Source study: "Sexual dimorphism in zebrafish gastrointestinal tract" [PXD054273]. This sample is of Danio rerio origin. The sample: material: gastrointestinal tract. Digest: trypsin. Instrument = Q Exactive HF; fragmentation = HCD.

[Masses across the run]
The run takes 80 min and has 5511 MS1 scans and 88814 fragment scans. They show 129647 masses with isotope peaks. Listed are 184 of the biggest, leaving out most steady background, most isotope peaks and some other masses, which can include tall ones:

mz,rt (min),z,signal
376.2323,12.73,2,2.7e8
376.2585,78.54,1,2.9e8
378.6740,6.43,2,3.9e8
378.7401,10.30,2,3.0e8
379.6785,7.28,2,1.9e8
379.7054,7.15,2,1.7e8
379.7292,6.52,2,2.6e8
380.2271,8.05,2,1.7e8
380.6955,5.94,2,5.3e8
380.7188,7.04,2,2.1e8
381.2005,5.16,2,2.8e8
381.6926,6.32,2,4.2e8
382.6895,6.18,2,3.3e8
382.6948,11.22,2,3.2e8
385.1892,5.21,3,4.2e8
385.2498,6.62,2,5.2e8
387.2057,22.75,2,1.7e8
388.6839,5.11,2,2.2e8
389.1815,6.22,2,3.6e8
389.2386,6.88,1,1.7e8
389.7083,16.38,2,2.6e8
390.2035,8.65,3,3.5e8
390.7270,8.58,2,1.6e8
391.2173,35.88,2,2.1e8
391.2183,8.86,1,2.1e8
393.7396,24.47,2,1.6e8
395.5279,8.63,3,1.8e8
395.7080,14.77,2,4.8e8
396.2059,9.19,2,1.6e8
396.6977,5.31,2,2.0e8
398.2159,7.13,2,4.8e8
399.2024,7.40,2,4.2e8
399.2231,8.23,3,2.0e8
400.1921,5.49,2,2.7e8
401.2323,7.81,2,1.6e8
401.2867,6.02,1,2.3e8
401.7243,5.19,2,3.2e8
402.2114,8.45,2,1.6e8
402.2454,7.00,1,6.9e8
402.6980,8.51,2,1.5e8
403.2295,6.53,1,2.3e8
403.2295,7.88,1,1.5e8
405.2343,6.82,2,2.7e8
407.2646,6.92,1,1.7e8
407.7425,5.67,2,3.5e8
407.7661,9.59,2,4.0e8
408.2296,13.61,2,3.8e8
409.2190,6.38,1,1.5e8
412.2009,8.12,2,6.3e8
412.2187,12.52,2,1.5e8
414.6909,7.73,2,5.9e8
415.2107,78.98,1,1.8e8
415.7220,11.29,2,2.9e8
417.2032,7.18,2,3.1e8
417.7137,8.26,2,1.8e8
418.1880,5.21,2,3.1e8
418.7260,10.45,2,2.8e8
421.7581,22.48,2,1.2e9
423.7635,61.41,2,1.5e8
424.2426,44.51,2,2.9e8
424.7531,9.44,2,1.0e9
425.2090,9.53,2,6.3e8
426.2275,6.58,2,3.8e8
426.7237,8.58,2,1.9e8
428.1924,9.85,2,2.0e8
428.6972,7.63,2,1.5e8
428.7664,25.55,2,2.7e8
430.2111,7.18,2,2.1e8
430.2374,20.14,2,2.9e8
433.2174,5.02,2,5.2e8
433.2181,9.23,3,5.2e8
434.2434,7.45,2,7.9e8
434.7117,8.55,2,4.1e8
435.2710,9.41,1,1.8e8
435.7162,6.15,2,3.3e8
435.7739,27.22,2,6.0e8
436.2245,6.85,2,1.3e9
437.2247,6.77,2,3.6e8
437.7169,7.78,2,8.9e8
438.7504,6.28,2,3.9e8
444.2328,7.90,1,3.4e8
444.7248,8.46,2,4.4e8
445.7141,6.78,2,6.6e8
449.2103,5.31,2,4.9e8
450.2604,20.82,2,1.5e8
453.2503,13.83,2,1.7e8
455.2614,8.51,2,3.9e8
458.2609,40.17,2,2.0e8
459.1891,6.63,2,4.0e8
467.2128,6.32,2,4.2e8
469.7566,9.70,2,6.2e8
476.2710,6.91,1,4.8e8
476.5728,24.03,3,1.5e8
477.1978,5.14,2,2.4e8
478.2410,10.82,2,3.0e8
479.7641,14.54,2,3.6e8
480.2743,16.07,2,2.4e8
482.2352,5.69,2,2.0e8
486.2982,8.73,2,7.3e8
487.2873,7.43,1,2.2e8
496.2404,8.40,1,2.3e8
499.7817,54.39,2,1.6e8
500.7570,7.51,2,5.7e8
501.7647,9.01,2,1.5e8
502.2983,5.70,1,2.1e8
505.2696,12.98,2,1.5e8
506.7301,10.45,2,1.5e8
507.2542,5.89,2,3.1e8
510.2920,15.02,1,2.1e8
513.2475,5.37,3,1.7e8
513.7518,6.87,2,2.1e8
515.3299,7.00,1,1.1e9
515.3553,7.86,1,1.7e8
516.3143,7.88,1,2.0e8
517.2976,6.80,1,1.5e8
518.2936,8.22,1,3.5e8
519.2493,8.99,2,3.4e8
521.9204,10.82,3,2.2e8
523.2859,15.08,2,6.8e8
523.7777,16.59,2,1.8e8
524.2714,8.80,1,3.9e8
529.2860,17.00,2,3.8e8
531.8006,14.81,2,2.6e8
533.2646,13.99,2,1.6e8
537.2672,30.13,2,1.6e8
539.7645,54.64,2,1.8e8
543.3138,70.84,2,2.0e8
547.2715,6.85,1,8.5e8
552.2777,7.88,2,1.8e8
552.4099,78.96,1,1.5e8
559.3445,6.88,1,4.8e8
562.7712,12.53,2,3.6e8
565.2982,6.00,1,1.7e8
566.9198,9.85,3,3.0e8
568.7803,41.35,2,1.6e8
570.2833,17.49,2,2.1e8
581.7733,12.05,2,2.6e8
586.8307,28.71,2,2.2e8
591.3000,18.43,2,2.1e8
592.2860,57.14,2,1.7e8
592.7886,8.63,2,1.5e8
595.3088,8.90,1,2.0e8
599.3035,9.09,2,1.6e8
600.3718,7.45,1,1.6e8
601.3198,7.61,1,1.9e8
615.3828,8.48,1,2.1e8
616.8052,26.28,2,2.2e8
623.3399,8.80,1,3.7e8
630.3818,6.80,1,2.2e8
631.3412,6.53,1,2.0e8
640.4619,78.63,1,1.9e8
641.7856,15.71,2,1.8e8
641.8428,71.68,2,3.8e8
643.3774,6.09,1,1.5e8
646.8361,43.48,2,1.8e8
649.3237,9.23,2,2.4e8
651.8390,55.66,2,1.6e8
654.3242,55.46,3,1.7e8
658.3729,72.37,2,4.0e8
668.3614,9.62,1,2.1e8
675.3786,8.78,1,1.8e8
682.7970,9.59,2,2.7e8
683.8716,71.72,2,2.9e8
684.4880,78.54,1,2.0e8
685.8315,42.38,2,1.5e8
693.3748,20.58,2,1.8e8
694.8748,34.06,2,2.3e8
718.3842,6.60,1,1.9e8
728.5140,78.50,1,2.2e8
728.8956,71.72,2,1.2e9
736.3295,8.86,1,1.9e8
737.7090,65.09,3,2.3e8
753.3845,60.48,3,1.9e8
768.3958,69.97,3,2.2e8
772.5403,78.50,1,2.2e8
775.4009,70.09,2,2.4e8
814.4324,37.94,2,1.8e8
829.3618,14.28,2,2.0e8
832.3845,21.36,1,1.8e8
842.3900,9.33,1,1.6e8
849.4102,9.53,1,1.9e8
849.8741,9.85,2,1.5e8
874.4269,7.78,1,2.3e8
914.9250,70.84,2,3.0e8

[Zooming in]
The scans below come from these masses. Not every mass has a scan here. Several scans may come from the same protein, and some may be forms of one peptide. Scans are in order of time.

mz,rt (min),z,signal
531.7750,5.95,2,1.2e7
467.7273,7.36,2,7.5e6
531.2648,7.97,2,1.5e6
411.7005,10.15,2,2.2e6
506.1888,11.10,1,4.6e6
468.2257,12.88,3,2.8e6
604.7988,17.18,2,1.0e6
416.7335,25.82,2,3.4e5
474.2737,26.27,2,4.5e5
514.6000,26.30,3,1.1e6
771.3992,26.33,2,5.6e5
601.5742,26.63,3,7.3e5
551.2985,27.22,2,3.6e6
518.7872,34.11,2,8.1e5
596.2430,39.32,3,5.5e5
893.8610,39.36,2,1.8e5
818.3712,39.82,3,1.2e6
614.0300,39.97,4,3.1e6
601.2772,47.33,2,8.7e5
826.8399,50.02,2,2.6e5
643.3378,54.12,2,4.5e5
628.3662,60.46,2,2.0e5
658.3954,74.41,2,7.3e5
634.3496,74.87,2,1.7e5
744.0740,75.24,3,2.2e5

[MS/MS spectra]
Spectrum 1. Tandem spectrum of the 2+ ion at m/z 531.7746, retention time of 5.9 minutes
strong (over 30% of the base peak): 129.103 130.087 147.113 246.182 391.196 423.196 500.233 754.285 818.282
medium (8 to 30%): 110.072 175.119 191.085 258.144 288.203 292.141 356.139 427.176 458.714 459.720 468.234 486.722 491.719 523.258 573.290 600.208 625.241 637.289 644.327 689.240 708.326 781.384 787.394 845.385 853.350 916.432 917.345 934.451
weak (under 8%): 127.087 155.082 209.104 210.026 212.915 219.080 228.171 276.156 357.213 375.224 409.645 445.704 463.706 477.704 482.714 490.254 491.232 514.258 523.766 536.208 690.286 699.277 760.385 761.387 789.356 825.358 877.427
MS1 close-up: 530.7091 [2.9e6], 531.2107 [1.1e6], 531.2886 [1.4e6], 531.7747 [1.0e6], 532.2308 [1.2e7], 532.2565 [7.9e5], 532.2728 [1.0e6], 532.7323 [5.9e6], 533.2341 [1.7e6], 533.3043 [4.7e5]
What each peak is:
147.113	y1 +K
276.156	y2 +E
877.427	y9
934.451	y10 +G
787.394	b9
916.432	b10 +E
129.103	y1-H2O
130.087	y1-NH3
258.144	y2-H2O
523.258	precursor-NH3(2+)
Match: KGGGSGTLEEK (probable)
Probable second peptide in the scan: M[+15.9949]AHAM[+15.9949]DEVK/2 at m/z 532.23, with b2 219.080, y2 246.182, b3 356.139, y3 375.224, b4 427.176, y4 490.254, y5 637.289, b6 689.240, y6 708.326, b7 818.282, y7 845.385, b8 917.345

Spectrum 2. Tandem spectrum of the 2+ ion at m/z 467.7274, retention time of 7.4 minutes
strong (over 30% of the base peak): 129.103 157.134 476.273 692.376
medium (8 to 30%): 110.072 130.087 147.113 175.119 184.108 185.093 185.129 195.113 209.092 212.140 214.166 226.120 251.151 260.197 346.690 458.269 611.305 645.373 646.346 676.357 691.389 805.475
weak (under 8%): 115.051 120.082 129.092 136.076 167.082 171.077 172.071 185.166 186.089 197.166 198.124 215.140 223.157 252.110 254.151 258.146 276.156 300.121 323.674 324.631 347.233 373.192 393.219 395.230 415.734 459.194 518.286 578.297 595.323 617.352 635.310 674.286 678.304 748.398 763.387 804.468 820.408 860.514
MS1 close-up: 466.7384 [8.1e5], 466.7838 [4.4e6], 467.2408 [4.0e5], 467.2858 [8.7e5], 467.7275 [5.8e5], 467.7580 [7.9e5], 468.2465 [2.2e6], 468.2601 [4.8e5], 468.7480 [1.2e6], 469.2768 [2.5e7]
What each peak is:
147.113	y1 +K
276.156	y2 +E
518.286	y4 +LE
676.357	y6 +GT
763.387	y7 +S
820.408	y8 +G
115.051	b2 +GG
172.071	b3 +G
129.103	y1-H2O
130.087	y1-NH3
258.146	y2-H2O
373.192	y7-H2O(2+)
Match: GGGSGTLEEK (probable)

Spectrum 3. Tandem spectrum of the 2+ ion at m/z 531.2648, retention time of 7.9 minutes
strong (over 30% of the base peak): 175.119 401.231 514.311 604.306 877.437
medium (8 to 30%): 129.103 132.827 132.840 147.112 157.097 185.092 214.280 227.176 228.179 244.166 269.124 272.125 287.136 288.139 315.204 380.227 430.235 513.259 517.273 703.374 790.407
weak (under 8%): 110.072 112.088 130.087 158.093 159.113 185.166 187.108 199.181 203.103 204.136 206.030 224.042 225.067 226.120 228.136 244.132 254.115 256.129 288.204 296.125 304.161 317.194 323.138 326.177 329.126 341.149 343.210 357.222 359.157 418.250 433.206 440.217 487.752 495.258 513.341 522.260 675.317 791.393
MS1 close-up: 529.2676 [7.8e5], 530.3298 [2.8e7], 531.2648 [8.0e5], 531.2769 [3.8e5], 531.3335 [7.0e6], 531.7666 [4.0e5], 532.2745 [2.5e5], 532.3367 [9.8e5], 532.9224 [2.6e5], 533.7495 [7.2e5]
What each peak is:
175.119	y1 +R
343.210	y3 +PA
517.273	y5 +SS
604.306	y6 +S
703.374	y7 +V
790.407	y8 +S
877.437	y9 +S
487.752	y10(2+) +P
185.092	b2 +SP
272.125	b3 +S
359.157	b4 +S
158.093	y1-NH3
254.115	b3-H2O
341.149	b4-H2O
440.217	b5-H2O
157.097	a2
244.132	a3
522.260	precursor-H2O(2+)
159.113	int(SV-CO)
187.108	int(SV)
256.129	int(SPA)
112.088	R-NH3 immonium
Match: SPSSVSSSPAR (confident)

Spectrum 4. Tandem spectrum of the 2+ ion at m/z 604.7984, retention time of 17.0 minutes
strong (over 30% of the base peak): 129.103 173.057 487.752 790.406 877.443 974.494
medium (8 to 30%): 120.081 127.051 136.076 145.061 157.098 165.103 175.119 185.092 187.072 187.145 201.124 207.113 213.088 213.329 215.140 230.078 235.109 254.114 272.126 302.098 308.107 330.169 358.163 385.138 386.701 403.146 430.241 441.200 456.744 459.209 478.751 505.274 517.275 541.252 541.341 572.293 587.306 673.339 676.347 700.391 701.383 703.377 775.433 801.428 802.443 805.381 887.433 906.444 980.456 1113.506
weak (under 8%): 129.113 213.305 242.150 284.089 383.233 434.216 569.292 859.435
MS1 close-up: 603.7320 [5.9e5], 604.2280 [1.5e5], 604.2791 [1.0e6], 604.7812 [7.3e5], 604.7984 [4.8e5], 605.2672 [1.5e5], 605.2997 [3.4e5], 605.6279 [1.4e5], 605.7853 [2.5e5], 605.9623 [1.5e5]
Compared with scan 3, the neutral mass is about 147.07 Da heavier. The peaks in common include that scan's y1, y5, y7, y8, y9 and y10(2+).
What each peak is:
175.119	y1 +R
430.241	y4 +SPA
517.275	y5 +S
703.377	y7 +VS
790.406	y8 +S
877.443	y9 +S
974.494	y10 +P
487.752	y10(2+)
235.109	b2 +FS
386.701	y8-H2O(2+)
859.435	y9-H2O
478.751	y10-H2O(2+)
207.113	a2
254.114	int(SPS-H2O)
272.126	int(SPS)
120.081	F immonium
129.113	R immonium
Match: FSPSSVSSSPAR (confident)

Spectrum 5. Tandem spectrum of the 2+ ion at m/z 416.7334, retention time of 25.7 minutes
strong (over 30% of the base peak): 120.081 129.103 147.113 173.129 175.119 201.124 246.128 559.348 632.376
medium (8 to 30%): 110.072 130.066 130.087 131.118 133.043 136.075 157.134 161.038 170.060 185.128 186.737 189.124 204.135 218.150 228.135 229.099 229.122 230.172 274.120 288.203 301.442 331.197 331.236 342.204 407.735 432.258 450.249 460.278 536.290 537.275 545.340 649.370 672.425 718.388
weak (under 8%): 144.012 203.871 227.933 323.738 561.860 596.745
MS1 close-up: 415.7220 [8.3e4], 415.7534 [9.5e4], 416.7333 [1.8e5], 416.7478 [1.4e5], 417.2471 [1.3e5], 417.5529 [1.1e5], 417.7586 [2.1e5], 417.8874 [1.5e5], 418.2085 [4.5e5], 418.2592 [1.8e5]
What each peak is:
147.113	y1 +K
218.150	y2 +A
331.236	y3 +L
460.278	y4 +E
559.348	y5 +V
672.425	y6 +I
274.120	b2 +C[+57.0215]I
129.103	y1-H2O
130.087	y1-NH3
201.124	y2-NH3
133.043	a1
246.128	a2
407.735	precursor-H2O(2+)
342.204	int(IVE)
Match: C[+57.0215]IVELAK (probable) / C[+57.0215]LVELAK (unlikely)

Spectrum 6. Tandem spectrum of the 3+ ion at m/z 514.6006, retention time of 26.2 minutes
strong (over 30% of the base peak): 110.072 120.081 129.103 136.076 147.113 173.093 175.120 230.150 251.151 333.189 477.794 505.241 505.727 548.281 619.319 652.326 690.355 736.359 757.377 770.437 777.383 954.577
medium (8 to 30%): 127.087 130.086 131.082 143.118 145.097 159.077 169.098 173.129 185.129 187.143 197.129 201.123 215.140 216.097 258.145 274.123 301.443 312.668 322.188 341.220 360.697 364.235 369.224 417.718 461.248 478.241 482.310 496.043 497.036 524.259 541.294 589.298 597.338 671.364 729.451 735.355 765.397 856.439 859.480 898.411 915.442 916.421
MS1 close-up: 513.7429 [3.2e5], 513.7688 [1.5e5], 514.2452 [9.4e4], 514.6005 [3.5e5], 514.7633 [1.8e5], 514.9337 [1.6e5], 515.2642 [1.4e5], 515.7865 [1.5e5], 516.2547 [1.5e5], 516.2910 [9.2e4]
What each peak is:
175.120	y1 +R
333.189	y3 +GT
461.248	y4 +Q
548.281	y5 +S
619.319	y6 +A
690.355	y7 +A
777.383	y8 +S
251.151	b2 +LH
364.235	b3 +L
652.326	b5 +C[+57.0215]Q
417.718	b7-H2O(2+)
110.072	H immonium
Match: LHLC[+57.0215]QISAASQGTR (confident)

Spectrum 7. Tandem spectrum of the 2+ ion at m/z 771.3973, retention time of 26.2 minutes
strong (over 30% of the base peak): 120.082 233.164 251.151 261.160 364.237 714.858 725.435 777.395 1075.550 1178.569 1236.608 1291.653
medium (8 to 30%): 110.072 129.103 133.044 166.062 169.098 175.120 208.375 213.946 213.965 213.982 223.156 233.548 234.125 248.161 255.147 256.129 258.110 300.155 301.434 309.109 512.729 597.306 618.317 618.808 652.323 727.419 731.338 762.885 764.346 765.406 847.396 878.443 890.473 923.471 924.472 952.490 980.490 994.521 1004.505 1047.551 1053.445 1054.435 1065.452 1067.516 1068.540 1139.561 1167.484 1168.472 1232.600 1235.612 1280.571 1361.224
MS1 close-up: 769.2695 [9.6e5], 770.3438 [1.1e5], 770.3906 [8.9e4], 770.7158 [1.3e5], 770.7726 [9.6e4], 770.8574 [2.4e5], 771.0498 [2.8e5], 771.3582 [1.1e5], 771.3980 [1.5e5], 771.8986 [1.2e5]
The same neutral mass as scan 6, in a different charge state and at about the same time. Recurring here: that scan's b2, b3, b5, y1 and y8.
What each peak is:
175.120	y1 +R
777.395	y8
890.473	y9 +I
1178.569	y11 +C[+57.0215]Q
1291.653	y12 +L
714.858	y13(2+) +H
251.151	b2 +LH
364.237	b3 +L
652.323	b5 +C[+57.0215]Q
765.406	b6 +I
923.471	b8 +SA
994.521	b9 +A
223.156	a2
762.885	precursor-NH3(2+)
110.072	H immonium
133.044	C(cam) immonium
924.472	b8 M+1
Match: LHLC[+57.0215]QISAASQGTR (confident)

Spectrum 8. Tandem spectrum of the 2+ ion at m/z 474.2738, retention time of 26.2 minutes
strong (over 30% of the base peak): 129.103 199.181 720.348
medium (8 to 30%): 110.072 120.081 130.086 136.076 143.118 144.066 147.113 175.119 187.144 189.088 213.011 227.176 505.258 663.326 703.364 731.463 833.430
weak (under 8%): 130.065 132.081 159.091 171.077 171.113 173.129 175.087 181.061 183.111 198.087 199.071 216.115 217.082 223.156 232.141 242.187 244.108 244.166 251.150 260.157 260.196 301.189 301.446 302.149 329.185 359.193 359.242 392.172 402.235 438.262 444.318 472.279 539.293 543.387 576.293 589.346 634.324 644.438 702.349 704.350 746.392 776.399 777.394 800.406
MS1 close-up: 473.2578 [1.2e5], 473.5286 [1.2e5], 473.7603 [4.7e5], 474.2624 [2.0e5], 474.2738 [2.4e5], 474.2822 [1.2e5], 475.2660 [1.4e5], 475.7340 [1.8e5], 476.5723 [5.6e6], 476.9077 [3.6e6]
What each peak is:
147.113	y1 +K
260.196	y2 +I
444.318	y4 +AL
543.387	y5 +V
644.438	y6 +T
731.463	y7 +S
217.082	b2 +DT
129.103	y1-H2O
130.086	y1-NH3
242.187	y2-H2O
199.071	b2-H2O
189.088	a2
Match: DTSTVALIK (probable)

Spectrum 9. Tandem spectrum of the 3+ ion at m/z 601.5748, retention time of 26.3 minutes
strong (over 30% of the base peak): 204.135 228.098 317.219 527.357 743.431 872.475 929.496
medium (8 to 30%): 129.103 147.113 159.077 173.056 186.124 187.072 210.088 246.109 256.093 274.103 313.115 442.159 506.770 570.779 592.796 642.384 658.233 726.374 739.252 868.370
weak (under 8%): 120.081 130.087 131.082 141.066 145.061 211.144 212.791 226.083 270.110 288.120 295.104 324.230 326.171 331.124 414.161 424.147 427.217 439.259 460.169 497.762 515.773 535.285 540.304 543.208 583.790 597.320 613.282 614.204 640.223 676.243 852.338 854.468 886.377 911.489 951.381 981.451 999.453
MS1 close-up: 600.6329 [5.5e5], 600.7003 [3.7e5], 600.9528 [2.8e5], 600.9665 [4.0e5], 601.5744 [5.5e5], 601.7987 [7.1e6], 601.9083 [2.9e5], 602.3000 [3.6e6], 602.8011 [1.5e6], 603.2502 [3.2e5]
What each peak is:
739.252	y5
852.338	y6 +I
951.381	b7
120.081	F immonium
Match: NRPC[+57.0215]EM[+15.9949]FIC[+57.0215]EC[+57.0215]DR (possible)

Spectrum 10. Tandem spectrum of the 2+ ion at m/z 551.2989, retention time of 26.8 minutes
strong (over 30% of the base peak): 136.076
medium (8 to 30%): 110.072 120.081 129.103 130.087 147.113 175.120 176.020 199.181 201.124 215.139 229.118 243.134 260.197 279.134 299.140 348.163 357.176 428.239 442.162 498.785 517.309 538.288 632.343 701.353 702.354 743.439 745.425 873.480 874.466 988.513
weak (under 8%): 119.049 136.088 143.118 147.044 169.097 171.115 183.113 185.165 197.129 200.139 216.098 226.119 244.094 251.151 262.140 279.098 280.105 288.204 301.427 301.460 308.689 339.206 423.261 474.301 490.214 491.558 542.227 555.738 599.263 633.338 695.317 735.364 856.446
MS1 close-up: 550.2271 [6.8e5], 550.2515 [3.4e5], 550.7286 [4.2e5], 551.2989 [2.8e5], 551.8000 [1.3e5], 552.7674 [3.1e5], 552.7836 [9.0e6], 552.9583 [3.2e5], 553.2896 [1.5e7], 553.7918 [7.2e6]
What each peak is:
175.120	y1 +R
288.204	y2 +I
517.309	y4 +TQ
632.343	y5 +D
745.425	y6 +L
873.480	y7 +Q
988.513	y8 +D
229.118	b2 +ID
357.176	b3 +Q
856.446	y7-NH3
428.239	y7-H2O(2+)
201.124	a2
Match: IDQLDTQIR (confident)

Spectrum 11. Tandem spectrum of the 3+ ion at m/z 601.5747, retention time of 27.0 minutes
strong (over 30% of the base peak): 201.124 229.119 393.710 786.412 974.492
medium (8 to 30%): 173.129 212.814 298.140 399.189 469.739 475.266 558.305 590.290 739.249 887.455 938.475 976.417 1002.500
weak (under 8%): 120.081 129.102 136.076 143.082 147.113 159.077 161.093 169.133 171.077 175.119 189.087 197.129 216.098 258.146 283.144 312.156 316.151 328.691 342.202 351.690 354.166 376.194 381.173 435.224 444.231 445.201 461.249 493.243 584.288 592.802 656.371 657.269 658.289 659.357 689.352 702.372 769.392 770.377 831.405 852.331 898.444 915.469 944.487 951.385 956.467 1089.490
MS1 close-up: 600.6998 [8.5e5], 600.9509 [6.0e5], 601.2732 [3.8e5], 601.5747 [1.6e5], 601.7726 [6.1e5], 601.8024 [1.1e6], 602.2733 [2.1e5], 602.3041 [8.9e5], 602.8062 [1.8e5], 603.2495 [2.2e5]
What each peak is:
175.119	y1 +R
739.249	y5
852.331	y6 +I
657.269	b5
951.385	b7 +M[+15.9949]F
120.081	F immonium
Match: NRPC[+57.0215]EM[+15.9949]FIC[+57.0215]EC[+57.0215]DR (probable)
Probable second peptide in the scan: DISTPVDVSNR/2 at m/z 601.80, with b2 229.119, b3 316.151, y3 376.194, y5 590.290, y6 689.352, y7 786.412, y8 887.455, y9 974.492

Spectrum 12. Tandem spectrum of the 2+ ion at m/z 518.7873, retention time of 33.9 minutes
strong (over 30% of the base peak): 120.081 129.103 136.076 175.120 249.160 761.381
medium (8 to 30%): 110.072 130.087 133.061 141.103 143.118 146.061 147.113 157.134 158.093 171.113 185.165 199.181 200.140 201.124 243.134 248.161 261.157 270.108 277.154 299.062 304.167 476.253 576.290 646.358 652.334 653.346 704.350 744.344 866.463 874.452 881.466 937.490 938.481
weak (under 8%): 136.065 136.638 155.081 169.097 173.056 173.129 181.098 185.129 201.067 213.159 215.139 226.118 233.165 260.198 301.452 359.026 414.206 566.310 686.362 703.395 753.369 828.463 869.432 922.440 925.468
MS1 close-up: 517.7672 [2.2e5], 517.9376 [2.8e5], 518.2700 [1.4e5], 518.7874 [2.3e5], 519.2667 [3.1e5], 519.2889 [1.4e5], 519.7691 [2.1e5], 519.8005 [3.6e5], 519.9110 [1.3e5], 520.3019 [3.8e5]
What each peak is:
147.113	y1 +K
248.161	y2 +T
703.395	y6
866.463	y7 +Y
171.113	b2 +VA
129.103	y1-H2O
130.087	y1-NH3
143.118	a2
136.076	Y immonium
Match: VAYNIIDTK (confident)

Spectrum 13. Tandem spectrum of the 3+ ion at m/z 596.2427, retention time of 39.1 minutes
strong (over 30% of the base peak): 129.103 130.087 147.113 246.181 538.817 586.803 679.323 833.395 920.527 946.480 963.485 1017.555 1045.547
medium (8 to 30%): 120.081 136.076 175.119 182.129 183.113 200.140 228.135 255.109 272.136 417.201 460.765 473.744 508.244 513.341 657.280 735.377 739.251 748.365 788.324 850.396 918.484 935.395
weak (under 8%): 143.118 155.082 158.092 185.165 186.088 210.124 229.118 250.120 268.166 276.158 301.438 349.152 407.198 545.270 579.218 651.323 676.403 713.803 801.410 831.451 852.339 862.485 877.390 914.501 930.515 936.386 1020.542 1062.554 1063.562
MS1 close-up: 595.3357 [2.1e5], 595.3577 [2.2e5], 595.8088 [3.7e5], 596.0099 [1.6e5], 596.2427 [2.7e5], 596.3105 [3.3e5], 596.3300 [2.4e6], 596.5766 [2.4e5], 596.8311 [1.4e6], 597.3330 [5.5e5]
Compared with scan 11, the neutral mass is about 16.00 Da lighter. The peaks in common include that scan's b5, y1, y5 and y6. Moved by the same mass: that scan's b7 to 935.395.
What each peak is:
175.119	y1 +R
579.218	y4 +EC[+57.0215]D
739.251	y5 +C[+57.0215]
852.339	y6 +I
657.280	b5
788.324	b6 +M
935.395	b7 +F
158.092	y1-NH3
272.136	y2-H2O
120.081	F immonium
Match: NRPC[+57.0215]EMFIC[+57.0215]EC[+57.0215]DR (probable)
Probable second peptide in the scan: DRPFYPGLVK/2 at m/z 596.33, with y1 147.113, y2 246.181, y5 513.341, y6 676.403, b5 679.323, b7 833.395, y8 920.527, b8 946.480, b9 1045.547

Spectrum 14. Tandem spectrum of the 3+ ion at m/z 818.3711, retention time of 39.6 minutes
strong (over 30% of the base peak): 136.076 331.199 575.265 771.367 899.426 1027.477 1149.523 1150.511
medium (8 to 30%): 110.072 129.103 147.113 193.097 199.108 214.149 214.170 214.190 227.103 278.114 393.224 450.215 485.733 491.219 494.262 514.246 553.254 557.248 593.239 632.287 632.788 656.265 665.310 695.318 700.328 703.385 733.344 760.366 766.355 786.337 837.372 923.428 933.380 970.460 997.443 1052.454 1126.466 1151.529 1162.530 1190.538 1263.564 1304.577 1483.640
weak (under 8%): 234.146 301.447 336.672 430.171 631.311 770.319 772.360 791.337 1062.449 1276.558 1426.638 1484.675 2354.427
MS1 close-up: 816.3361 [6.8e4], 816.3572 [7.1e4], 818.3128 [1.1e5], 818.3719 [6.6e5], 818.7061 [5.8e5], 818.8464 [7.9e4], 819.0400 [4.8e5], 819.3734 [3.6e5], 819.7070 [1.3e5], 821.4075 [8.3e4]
What each peak is:
147.113	y1 +K
234.146	y2 +S
331.199	y3 +P
494.262	y4 +Y
631.311	y5 +H
760.366	y6 +E
923.428	y7 +Y
1052.454	y8 +E
1149.523	y9 +P
575.265	y9(2+)
1263.564	y10 +N
632.287	y10(2+)
1426.638	y11 +Y
1483.640	y12 +G
393.224	b4
553.254	b5 +C[+57.0215]
700.328	b6 +F
771.367	b7 +A
899.426	b8 +Q
450.215	b8(2+)
970.460	b9 +A
485.733	b9(2+)
1027.477	b10 +G
514.246	b10(2+)
1190.538	b11 +Y
1304.577	b12 +N
129.103	y1-H2O
1126.466	y19-NH3(2+)
199.108	int(PE-CO)
227.103	int(PE)
278.114	int(YN)
430.171	int(YEH)
593.239	int(YEHY)
656.265	int(PEYEH)
110.072	H immonium
136.076	Y immonium
632.788	y10(2+) M+1
Match: IAAHC[+57.0215]FAQAGYNPEYEHYPSK (confident)

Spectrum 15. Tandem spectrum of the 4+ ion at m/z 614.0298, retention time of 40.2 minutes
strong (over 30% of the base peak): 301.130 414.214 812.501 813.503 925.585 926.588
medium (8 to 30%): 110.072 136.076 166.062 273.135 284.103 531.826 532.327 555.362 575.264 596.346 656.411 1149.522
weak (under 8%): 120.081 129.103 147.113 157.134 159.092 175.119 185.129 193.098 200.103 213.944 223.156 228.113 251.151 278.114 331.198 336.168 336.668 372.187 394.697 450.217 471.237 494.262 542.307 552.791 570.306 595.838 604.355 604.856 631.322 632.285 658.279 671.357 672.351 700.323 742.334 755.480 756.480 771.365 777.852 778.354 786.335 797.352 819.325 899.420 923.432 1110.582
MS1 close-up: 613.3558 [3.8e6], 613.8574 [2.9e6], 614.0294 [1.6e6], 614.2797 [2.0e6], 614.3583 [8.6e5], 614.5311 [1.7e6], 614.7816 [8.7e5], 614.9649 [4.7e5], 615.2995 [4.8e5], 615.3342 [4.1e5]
The same neutral mass as scan 14, in a different charge state. The peaks in common include scan 14's y1, y3, y4, y5, y7, y9, y9(2+) and y10(2+).
What each peak is:
147.113	y1 +K
331.198	y3 +PS
494.262	y4 +Y
631.322	y5 +H
923.432	y7 +YE
1149.522	y9 +PE
575.264	y9(2+)
632.285	y10(2+) +N
742.334	y12(2+) +GY
777.852	y13(2+) +A
185.129	b2 +IA
700.323	b6
771.365	b7 +A
899.420	b8 +Q
450.217	b8(2+)
129.103	y1-H2O
157.134	a2
110.072	H immonium
120.081	F immonium
136.076	Y immonium
778.354	y13(2+) M+1
Match: IAAHC[+57.0215]FAQAGYNPEYEHYPSK (probable)

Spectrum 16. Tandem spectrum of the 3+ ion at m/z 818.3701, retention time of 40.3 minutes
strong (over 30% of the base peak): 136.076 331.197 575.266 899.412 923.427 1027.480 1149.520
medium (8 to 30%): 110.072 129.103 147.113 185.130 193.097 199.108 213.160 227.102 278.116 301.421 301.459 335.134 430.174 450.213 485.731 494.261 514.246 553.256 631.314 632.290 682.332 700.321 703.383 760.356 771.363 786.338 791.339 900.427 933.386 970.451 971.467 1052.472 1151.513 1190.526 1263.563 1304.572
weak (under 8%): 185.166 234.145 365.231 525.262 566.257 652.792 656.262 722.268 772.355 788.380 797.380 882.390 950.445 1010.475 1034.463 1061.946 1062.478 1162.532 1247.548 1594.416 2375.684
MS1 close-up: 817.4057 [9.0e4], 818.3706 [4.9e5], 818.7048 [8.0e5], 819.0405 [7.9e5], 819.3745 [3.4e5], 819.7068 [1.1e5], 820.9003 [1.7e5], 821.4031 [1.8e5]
Same neutral mass as scan 15, in a different charge state and at about the same time. Shared peaks include that scan's y1, y3, y4, y5, y7, y9, y9(2+) and y10(2+).
What each peak is:
147.113	y1 +K
234.145	y2 +S
331.197	y3 +P
494.261	y4 +Y
631.314	y5 +H
760.356	y6 +E
923.427	y7 +Y
1052.472	y8 +E
1149.520	y9 +P
575.266	y9(2+)
1263.563	y10 +N
632.290	y10(2+)
185.130	b2 +IA
553.256	b5 +AHC[+57.0215]
700.321	b6 +F
771.363	b7 +A
899.412	b8 +Q
450.213	b8(2+)
970.451	b9 +A
485.731	b9(2+)
1027.480	b10 +G
514.246	b10(2+)
1190.526	b11 +Y
1304.572	b12 +N
652.792	b12(2+)
1061.946	b18(2+)
129.103	y1-H2O
1034.463	y8-H2O
566.257	y9-H2O(2+)
882.390	b8-NH3
525.262	a5
199.108	int(PE-CO)
227.102	int(PE)
278.116	int(YN)
335.134	int(GYN)
430.174	int(YEH)
656.262	int(PEYEH)
110.072	H immonium
136.076	Y immonium
Match: IAAHC[+57.0215]FAQAGYNPEYEHYPSK (confident)

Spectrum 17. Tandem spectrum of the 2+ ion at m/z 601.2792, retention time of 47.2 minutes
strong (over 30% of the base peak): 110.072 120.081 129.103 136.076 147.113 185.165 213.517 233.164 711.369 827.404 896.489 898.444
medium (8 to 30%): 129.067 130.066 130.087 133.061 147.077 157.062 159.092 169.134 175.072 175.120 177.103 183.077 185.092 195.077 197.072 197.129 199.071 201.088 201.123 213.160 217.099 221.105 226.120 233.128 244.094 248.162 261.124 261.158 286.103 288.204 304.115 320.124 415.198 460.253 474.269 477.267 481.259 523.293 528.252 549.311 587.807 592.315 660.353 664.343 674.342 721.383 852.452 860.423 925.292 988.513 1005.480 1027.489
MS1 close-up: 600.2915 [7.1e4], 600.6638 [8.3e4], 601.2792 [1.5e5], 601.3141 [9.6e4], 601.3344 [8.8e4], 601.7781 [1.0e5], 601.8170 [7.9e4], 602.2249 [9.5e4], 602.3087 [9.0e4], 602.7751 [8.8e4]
What each peak is:
175.120	y1 +R
288.204	y2 +L
549.311	y4 +NF
664.343	y5 +D
827.404	y6 +Y
898.444	y7 +A
1027.489	y8 +E
175.072	b2 +SS
304.115	b3 +E
157.062	b2-H2O
286.103	b3-H2O
147.077	a2
120.081	F immonium
136.076	Y immonium
Match: SSEAYDNFLR (confident)

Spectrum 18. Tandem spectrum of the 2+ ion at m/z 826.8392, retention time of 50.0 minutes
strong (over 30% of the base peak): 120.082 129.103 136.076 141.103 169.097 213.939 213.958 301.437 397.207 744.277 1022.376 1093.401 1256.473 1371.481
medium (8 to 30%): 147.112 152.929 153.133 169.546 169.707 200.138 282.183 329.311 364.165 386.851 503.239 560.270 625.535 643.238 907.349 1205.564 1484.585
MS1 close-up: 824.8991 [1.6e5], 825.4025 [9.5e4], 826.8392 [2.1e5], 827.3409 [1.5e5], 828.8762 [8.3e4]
What each peak is:
147.112	y1 +K
364.165	y3 +C[+57.0215]G
744.277	y6 +GC[+57.0215]Y
907.349	y7 +Y
1022.376	y8 +D
1093.401	y9 +A
1256.473	y10 +Y
1371.481	y11 +D
1484.585	y12 +L
169.097	b2 +PA
282.183	b3 +L
397.207	b4 +D
560.270	b5 +Y
129.103	y1-H2O
141.103	a2
136.076	Y immonium
Match: PALDYADYGC[+57.0215]YC[+57.0215]GK (confident)

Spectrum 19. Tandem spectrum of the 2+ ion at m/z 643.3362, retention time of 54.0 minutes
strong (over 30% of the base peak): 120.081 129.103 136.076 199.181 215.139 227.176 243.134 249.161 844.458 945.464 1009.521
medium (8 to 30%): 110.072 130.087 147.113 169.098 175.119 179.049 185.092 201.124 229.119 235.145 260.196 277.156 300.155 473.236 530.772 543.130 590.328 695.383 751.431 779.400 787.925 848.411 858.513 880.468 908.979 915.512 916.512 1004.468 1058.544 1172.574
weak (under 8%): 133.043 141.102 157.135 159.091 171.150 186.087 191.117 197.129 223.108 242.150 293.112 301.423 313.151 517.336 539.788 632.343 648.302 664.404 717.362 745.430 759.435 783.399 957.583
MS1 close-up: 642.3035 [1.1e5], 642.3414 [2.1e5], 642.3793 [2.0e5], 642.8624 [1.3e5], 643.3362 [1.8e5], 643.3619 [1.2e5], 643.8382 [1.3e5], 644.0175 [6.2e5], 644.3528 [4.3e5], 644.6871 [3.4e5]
What each peak is:
147.113	y1 +K
260.196	y2 +L
517.336	y5 +GTV
664.404	y6 +F
751.431	y7 +S
880.468	y8 +E
1009.521	y9 +E
1172.574	y10 +Y
277.156	b2 +IY
129.103	y1-H2O
130.087	y1-NH3
249.161	a2
120.081	F immonium
136.076	Y immonium
Match: IYEESFGTVLK (confident)

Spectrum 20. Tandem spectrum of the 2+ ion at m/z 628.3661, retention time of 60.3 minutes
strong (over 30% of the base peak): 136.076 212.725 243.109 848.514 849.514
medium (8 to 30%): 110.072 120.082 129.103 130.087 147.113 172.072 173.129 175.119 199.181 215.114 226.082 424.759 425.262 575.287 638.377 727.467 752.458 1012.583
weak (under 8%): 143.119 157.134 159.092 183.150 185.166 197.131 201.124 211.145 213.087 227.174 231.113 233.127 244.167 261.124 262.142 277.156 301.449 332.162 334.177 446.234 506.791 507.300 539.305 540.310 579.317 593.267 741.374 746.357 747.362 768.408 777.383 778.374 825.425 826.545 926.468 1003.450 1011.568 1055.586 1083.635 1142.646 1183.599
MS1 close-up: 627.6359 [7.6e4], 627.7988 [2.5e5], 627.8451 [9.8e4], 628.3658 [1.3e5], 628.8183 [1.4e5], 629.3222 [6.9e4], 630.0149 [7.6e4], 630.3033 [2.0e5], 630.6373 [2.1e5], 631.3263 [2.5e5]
What each peak is:
147.113	y1 +K
244.167	y2 +P
727.467	y7
826.545	y8 +V
1142.646	y11 +SDN
201.124	b2 +LS
129.103	y1-H2O
130.087	y1-NH3
173.129	a2
Match: LSDNVGLISLPK (probable)

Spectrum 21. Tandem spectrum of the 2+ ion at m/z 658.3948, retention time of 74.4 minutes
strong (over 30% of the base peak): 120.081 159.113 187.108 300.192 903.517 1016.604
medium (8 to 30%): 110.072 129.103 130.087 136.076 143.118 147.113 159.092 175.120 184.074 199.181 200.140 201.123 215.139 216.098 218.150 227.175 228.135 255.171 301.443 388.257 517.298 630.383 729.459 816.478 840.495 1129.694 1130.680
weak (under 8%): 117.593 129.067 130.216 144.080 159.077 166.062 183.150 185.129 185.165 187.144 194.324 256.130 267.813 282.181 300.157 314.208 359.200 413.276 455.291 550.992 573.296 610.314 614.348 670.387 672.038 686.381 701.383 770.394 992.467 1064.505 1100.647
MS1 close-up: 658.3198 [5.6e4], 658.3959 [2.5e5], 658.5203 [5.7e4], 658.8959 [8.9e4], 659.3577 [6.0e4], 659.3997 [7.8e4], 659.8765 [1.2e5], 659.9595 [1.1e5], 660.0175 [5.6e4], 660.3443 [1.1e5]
What each peak is:
147.113	y1 +K
218.150	y2 +A
388.257	y4 +GL
517.298	y5 +E
630.383	y6 +L
729.459	y7 +V
816.478	y8 +S
903.517	y9 +S
1016.604	y10 +L
1129.694	y11 +L
187.108	b2 +SV
300.192	b3 +L
413.276	b4 +L
129.103	y1-H2O
130.087	y1-NH3
200.140	y2-H2O
201.123	y2-NH3
314.208	y3-NH3
282.181	b3-H2O
159.113	a2
185.129	int(LA)
199.181	int(LL-CO)
227.175	int(LL)
300.157	int(LEG)
Match: SVLLSSVLEGLAK (confident)

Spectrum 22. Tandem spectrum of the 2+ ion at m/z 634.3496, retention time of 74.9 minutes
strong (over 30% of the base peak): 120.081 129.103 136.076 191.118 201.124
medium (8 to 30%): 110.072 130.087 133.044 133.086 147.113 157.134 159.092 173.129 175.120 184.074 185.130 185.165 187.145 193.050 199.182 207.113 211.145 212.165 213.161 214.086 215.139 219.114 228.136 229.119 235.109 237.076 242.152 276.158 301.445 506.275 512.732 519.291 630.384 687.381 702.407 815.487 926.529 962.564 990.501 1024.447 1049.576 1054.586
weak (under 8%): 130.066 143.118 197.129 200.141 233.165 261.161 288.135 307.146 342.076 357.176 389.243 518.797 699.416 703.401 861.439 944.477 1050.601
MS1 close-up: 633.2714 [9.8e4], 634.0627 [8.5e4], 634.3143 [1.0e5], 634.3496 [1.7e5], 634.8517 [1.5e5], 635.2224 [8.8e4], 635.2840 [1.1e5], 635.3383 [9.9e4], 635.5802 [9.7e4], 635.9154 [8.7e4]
What each peak is:
147.113	y1 +K
276.158	y2 +E
702.407	y6
815.487	y7 +I
962.564	y8 +F
1049.576	y9 +S
219.114	b2 +AF
129.103	y1-H2O
130.087	y1-NH3
288.135	b3-H2O
191.118	a2
120.081	F immonium
Match: AFSFIVDLVEK (probable)

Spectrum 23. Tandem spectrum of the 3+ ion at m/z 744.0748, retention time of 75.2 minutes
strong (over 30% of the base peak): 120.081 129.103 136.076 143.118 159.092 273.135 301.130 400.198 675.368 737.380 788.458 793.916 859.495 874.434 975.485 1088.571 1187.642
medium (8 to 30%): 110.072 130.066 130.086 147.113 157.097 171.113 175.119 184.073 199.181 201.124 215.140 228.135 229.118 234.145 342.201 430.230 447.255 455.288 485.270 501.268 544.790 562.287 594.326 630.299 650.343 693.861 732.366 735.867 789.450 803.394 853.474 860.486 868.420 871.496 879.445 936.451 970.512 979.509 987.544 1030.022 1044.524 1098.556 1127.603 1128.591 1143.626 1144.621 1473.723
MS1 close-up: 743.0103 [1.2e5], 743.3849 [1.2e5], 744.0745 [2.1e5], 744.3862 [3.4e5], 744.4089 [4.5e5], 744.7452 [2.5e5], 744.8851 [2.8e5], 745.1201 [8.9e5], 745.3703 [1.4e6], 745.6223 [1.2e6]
What each peak is:
147.113	y1 +K
234.145	y2 +S
447.255	y4 +NV
562.287	y5 +D
675.368	y6 +L
788.458	y7 +I
859.495	y8 +A
987.544	y9 +Q
1143.626	y11 +GV
229.118	b2 +LD
342.201	b3 +I
455.288	b4 +L
853.474	b8
1144.621	b11 +YAG
129.103	y1-H2O
130.086	y1-NH3
430.230	y4-NH3
273.135	y5-NH3(2+)
970.512	y9-NH3
485.270	y9-H2O(2+)
201.124	a2
228.135	int(AGV)
136.076	Y immonium
Match: LDILVNNAYAGVQAILDNVSK (confident)

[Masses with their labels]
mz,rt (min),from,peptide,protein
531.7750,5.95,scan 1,KGGGSGTLEEK,bri3bp
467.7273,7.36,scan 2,GGGSGTLEEK,bri3bp
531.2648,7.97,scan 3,SPSSVSSSPAR,bri3bp
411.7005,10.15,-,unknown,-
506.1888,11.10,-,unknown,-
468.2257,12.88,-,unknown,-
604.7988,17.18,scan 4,FSPSSVSSSPAR,bri3bp
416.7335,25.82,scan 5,C[+57.0215]IVELAK,dhrs1
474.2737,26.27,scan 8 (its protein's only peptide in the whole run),DTSTVALIK,Im:7138535 (F1QHG6) (rests on one peptide)
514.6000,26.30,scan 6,LHLC[+57.0215]QISAASQGTR,ndufa2
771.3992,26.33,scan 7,LHLC[+57.0215]QISAASQGTR,ndufa2
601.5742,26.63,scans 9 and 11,NRPC[+57.0215]EM[+15.9949]FIC[+57.0215]EC[+57.0215]DR,pla2g1b
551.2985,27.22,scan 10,IDQLDTQIR,bri3bp
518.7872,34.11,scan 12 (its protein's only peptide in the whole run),VAYNIIDTK,vwa11 (rests on one peptide)
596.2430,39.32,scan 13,NRPC[+57.0215]EMFIC[+57.0215]EC[+57.0215]DR,pla2g1b
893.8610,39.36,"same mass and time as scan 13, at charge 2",NRPC[+57.0215]EMFIC[+57.0215]EC[+57.0215]DR,pla2g1b
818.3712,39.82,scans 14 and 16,IAAHC[+57.0215]FAQAGYNPEYEHYPSK,pla2g1b
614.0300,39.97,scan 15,IAAHC[+57.0215]FAQAGYNPEYEHYPSK,pla2g1b
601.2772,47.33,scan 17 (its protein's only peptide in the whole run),SSEAYDNFLR,sin3ab (rests on one peptide)
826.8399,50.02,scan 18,PALDYADYGC[+57.0215]YC[+57.0215]GK,pla2g1b
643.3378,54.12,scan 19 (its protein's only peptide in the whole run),IYEESFGTVLK,heatr5a (rests on one peptide)
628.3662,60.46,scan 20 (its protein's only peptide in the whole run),LSDNVGLISLPK,Duodenase-1-like (A0AC58IFA9) (rests on one peptide)
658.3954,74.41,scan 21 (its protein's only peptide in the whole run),SVLLSSVLEGLAK,noc3l (rests on one peptide)
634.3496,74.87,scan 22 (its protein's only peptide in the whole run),AFSFIVDLVEK,khnyn (rests on one peptide)
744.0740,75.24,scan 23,LDILVNNAYAGVQAILDNVSK,dhrs1

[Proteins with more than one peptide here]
- Scans 1, 2, 3, 4 and 10: 5 peptides of Bri3-binding protein (bri3bp, A2CEA9). These scans cover residues 102-113 and 196-215 of its 234 residues.
- Scans 5 and 23: 2 peptides of Dehydrogenase/reductase (SDR family) member 1 (dhrs1, Q6GQN9). These scans cover residues 84-104 and 232-238 of its 310 residues.
- Scans 11, 13, 14, 15, 16 and 18: 3 peptides of Phospholipase A2 (pla2g1b, A9C458). These scans cover residues 42-55 and 115-148 of its 151 residues. Scan 9 may belong here too.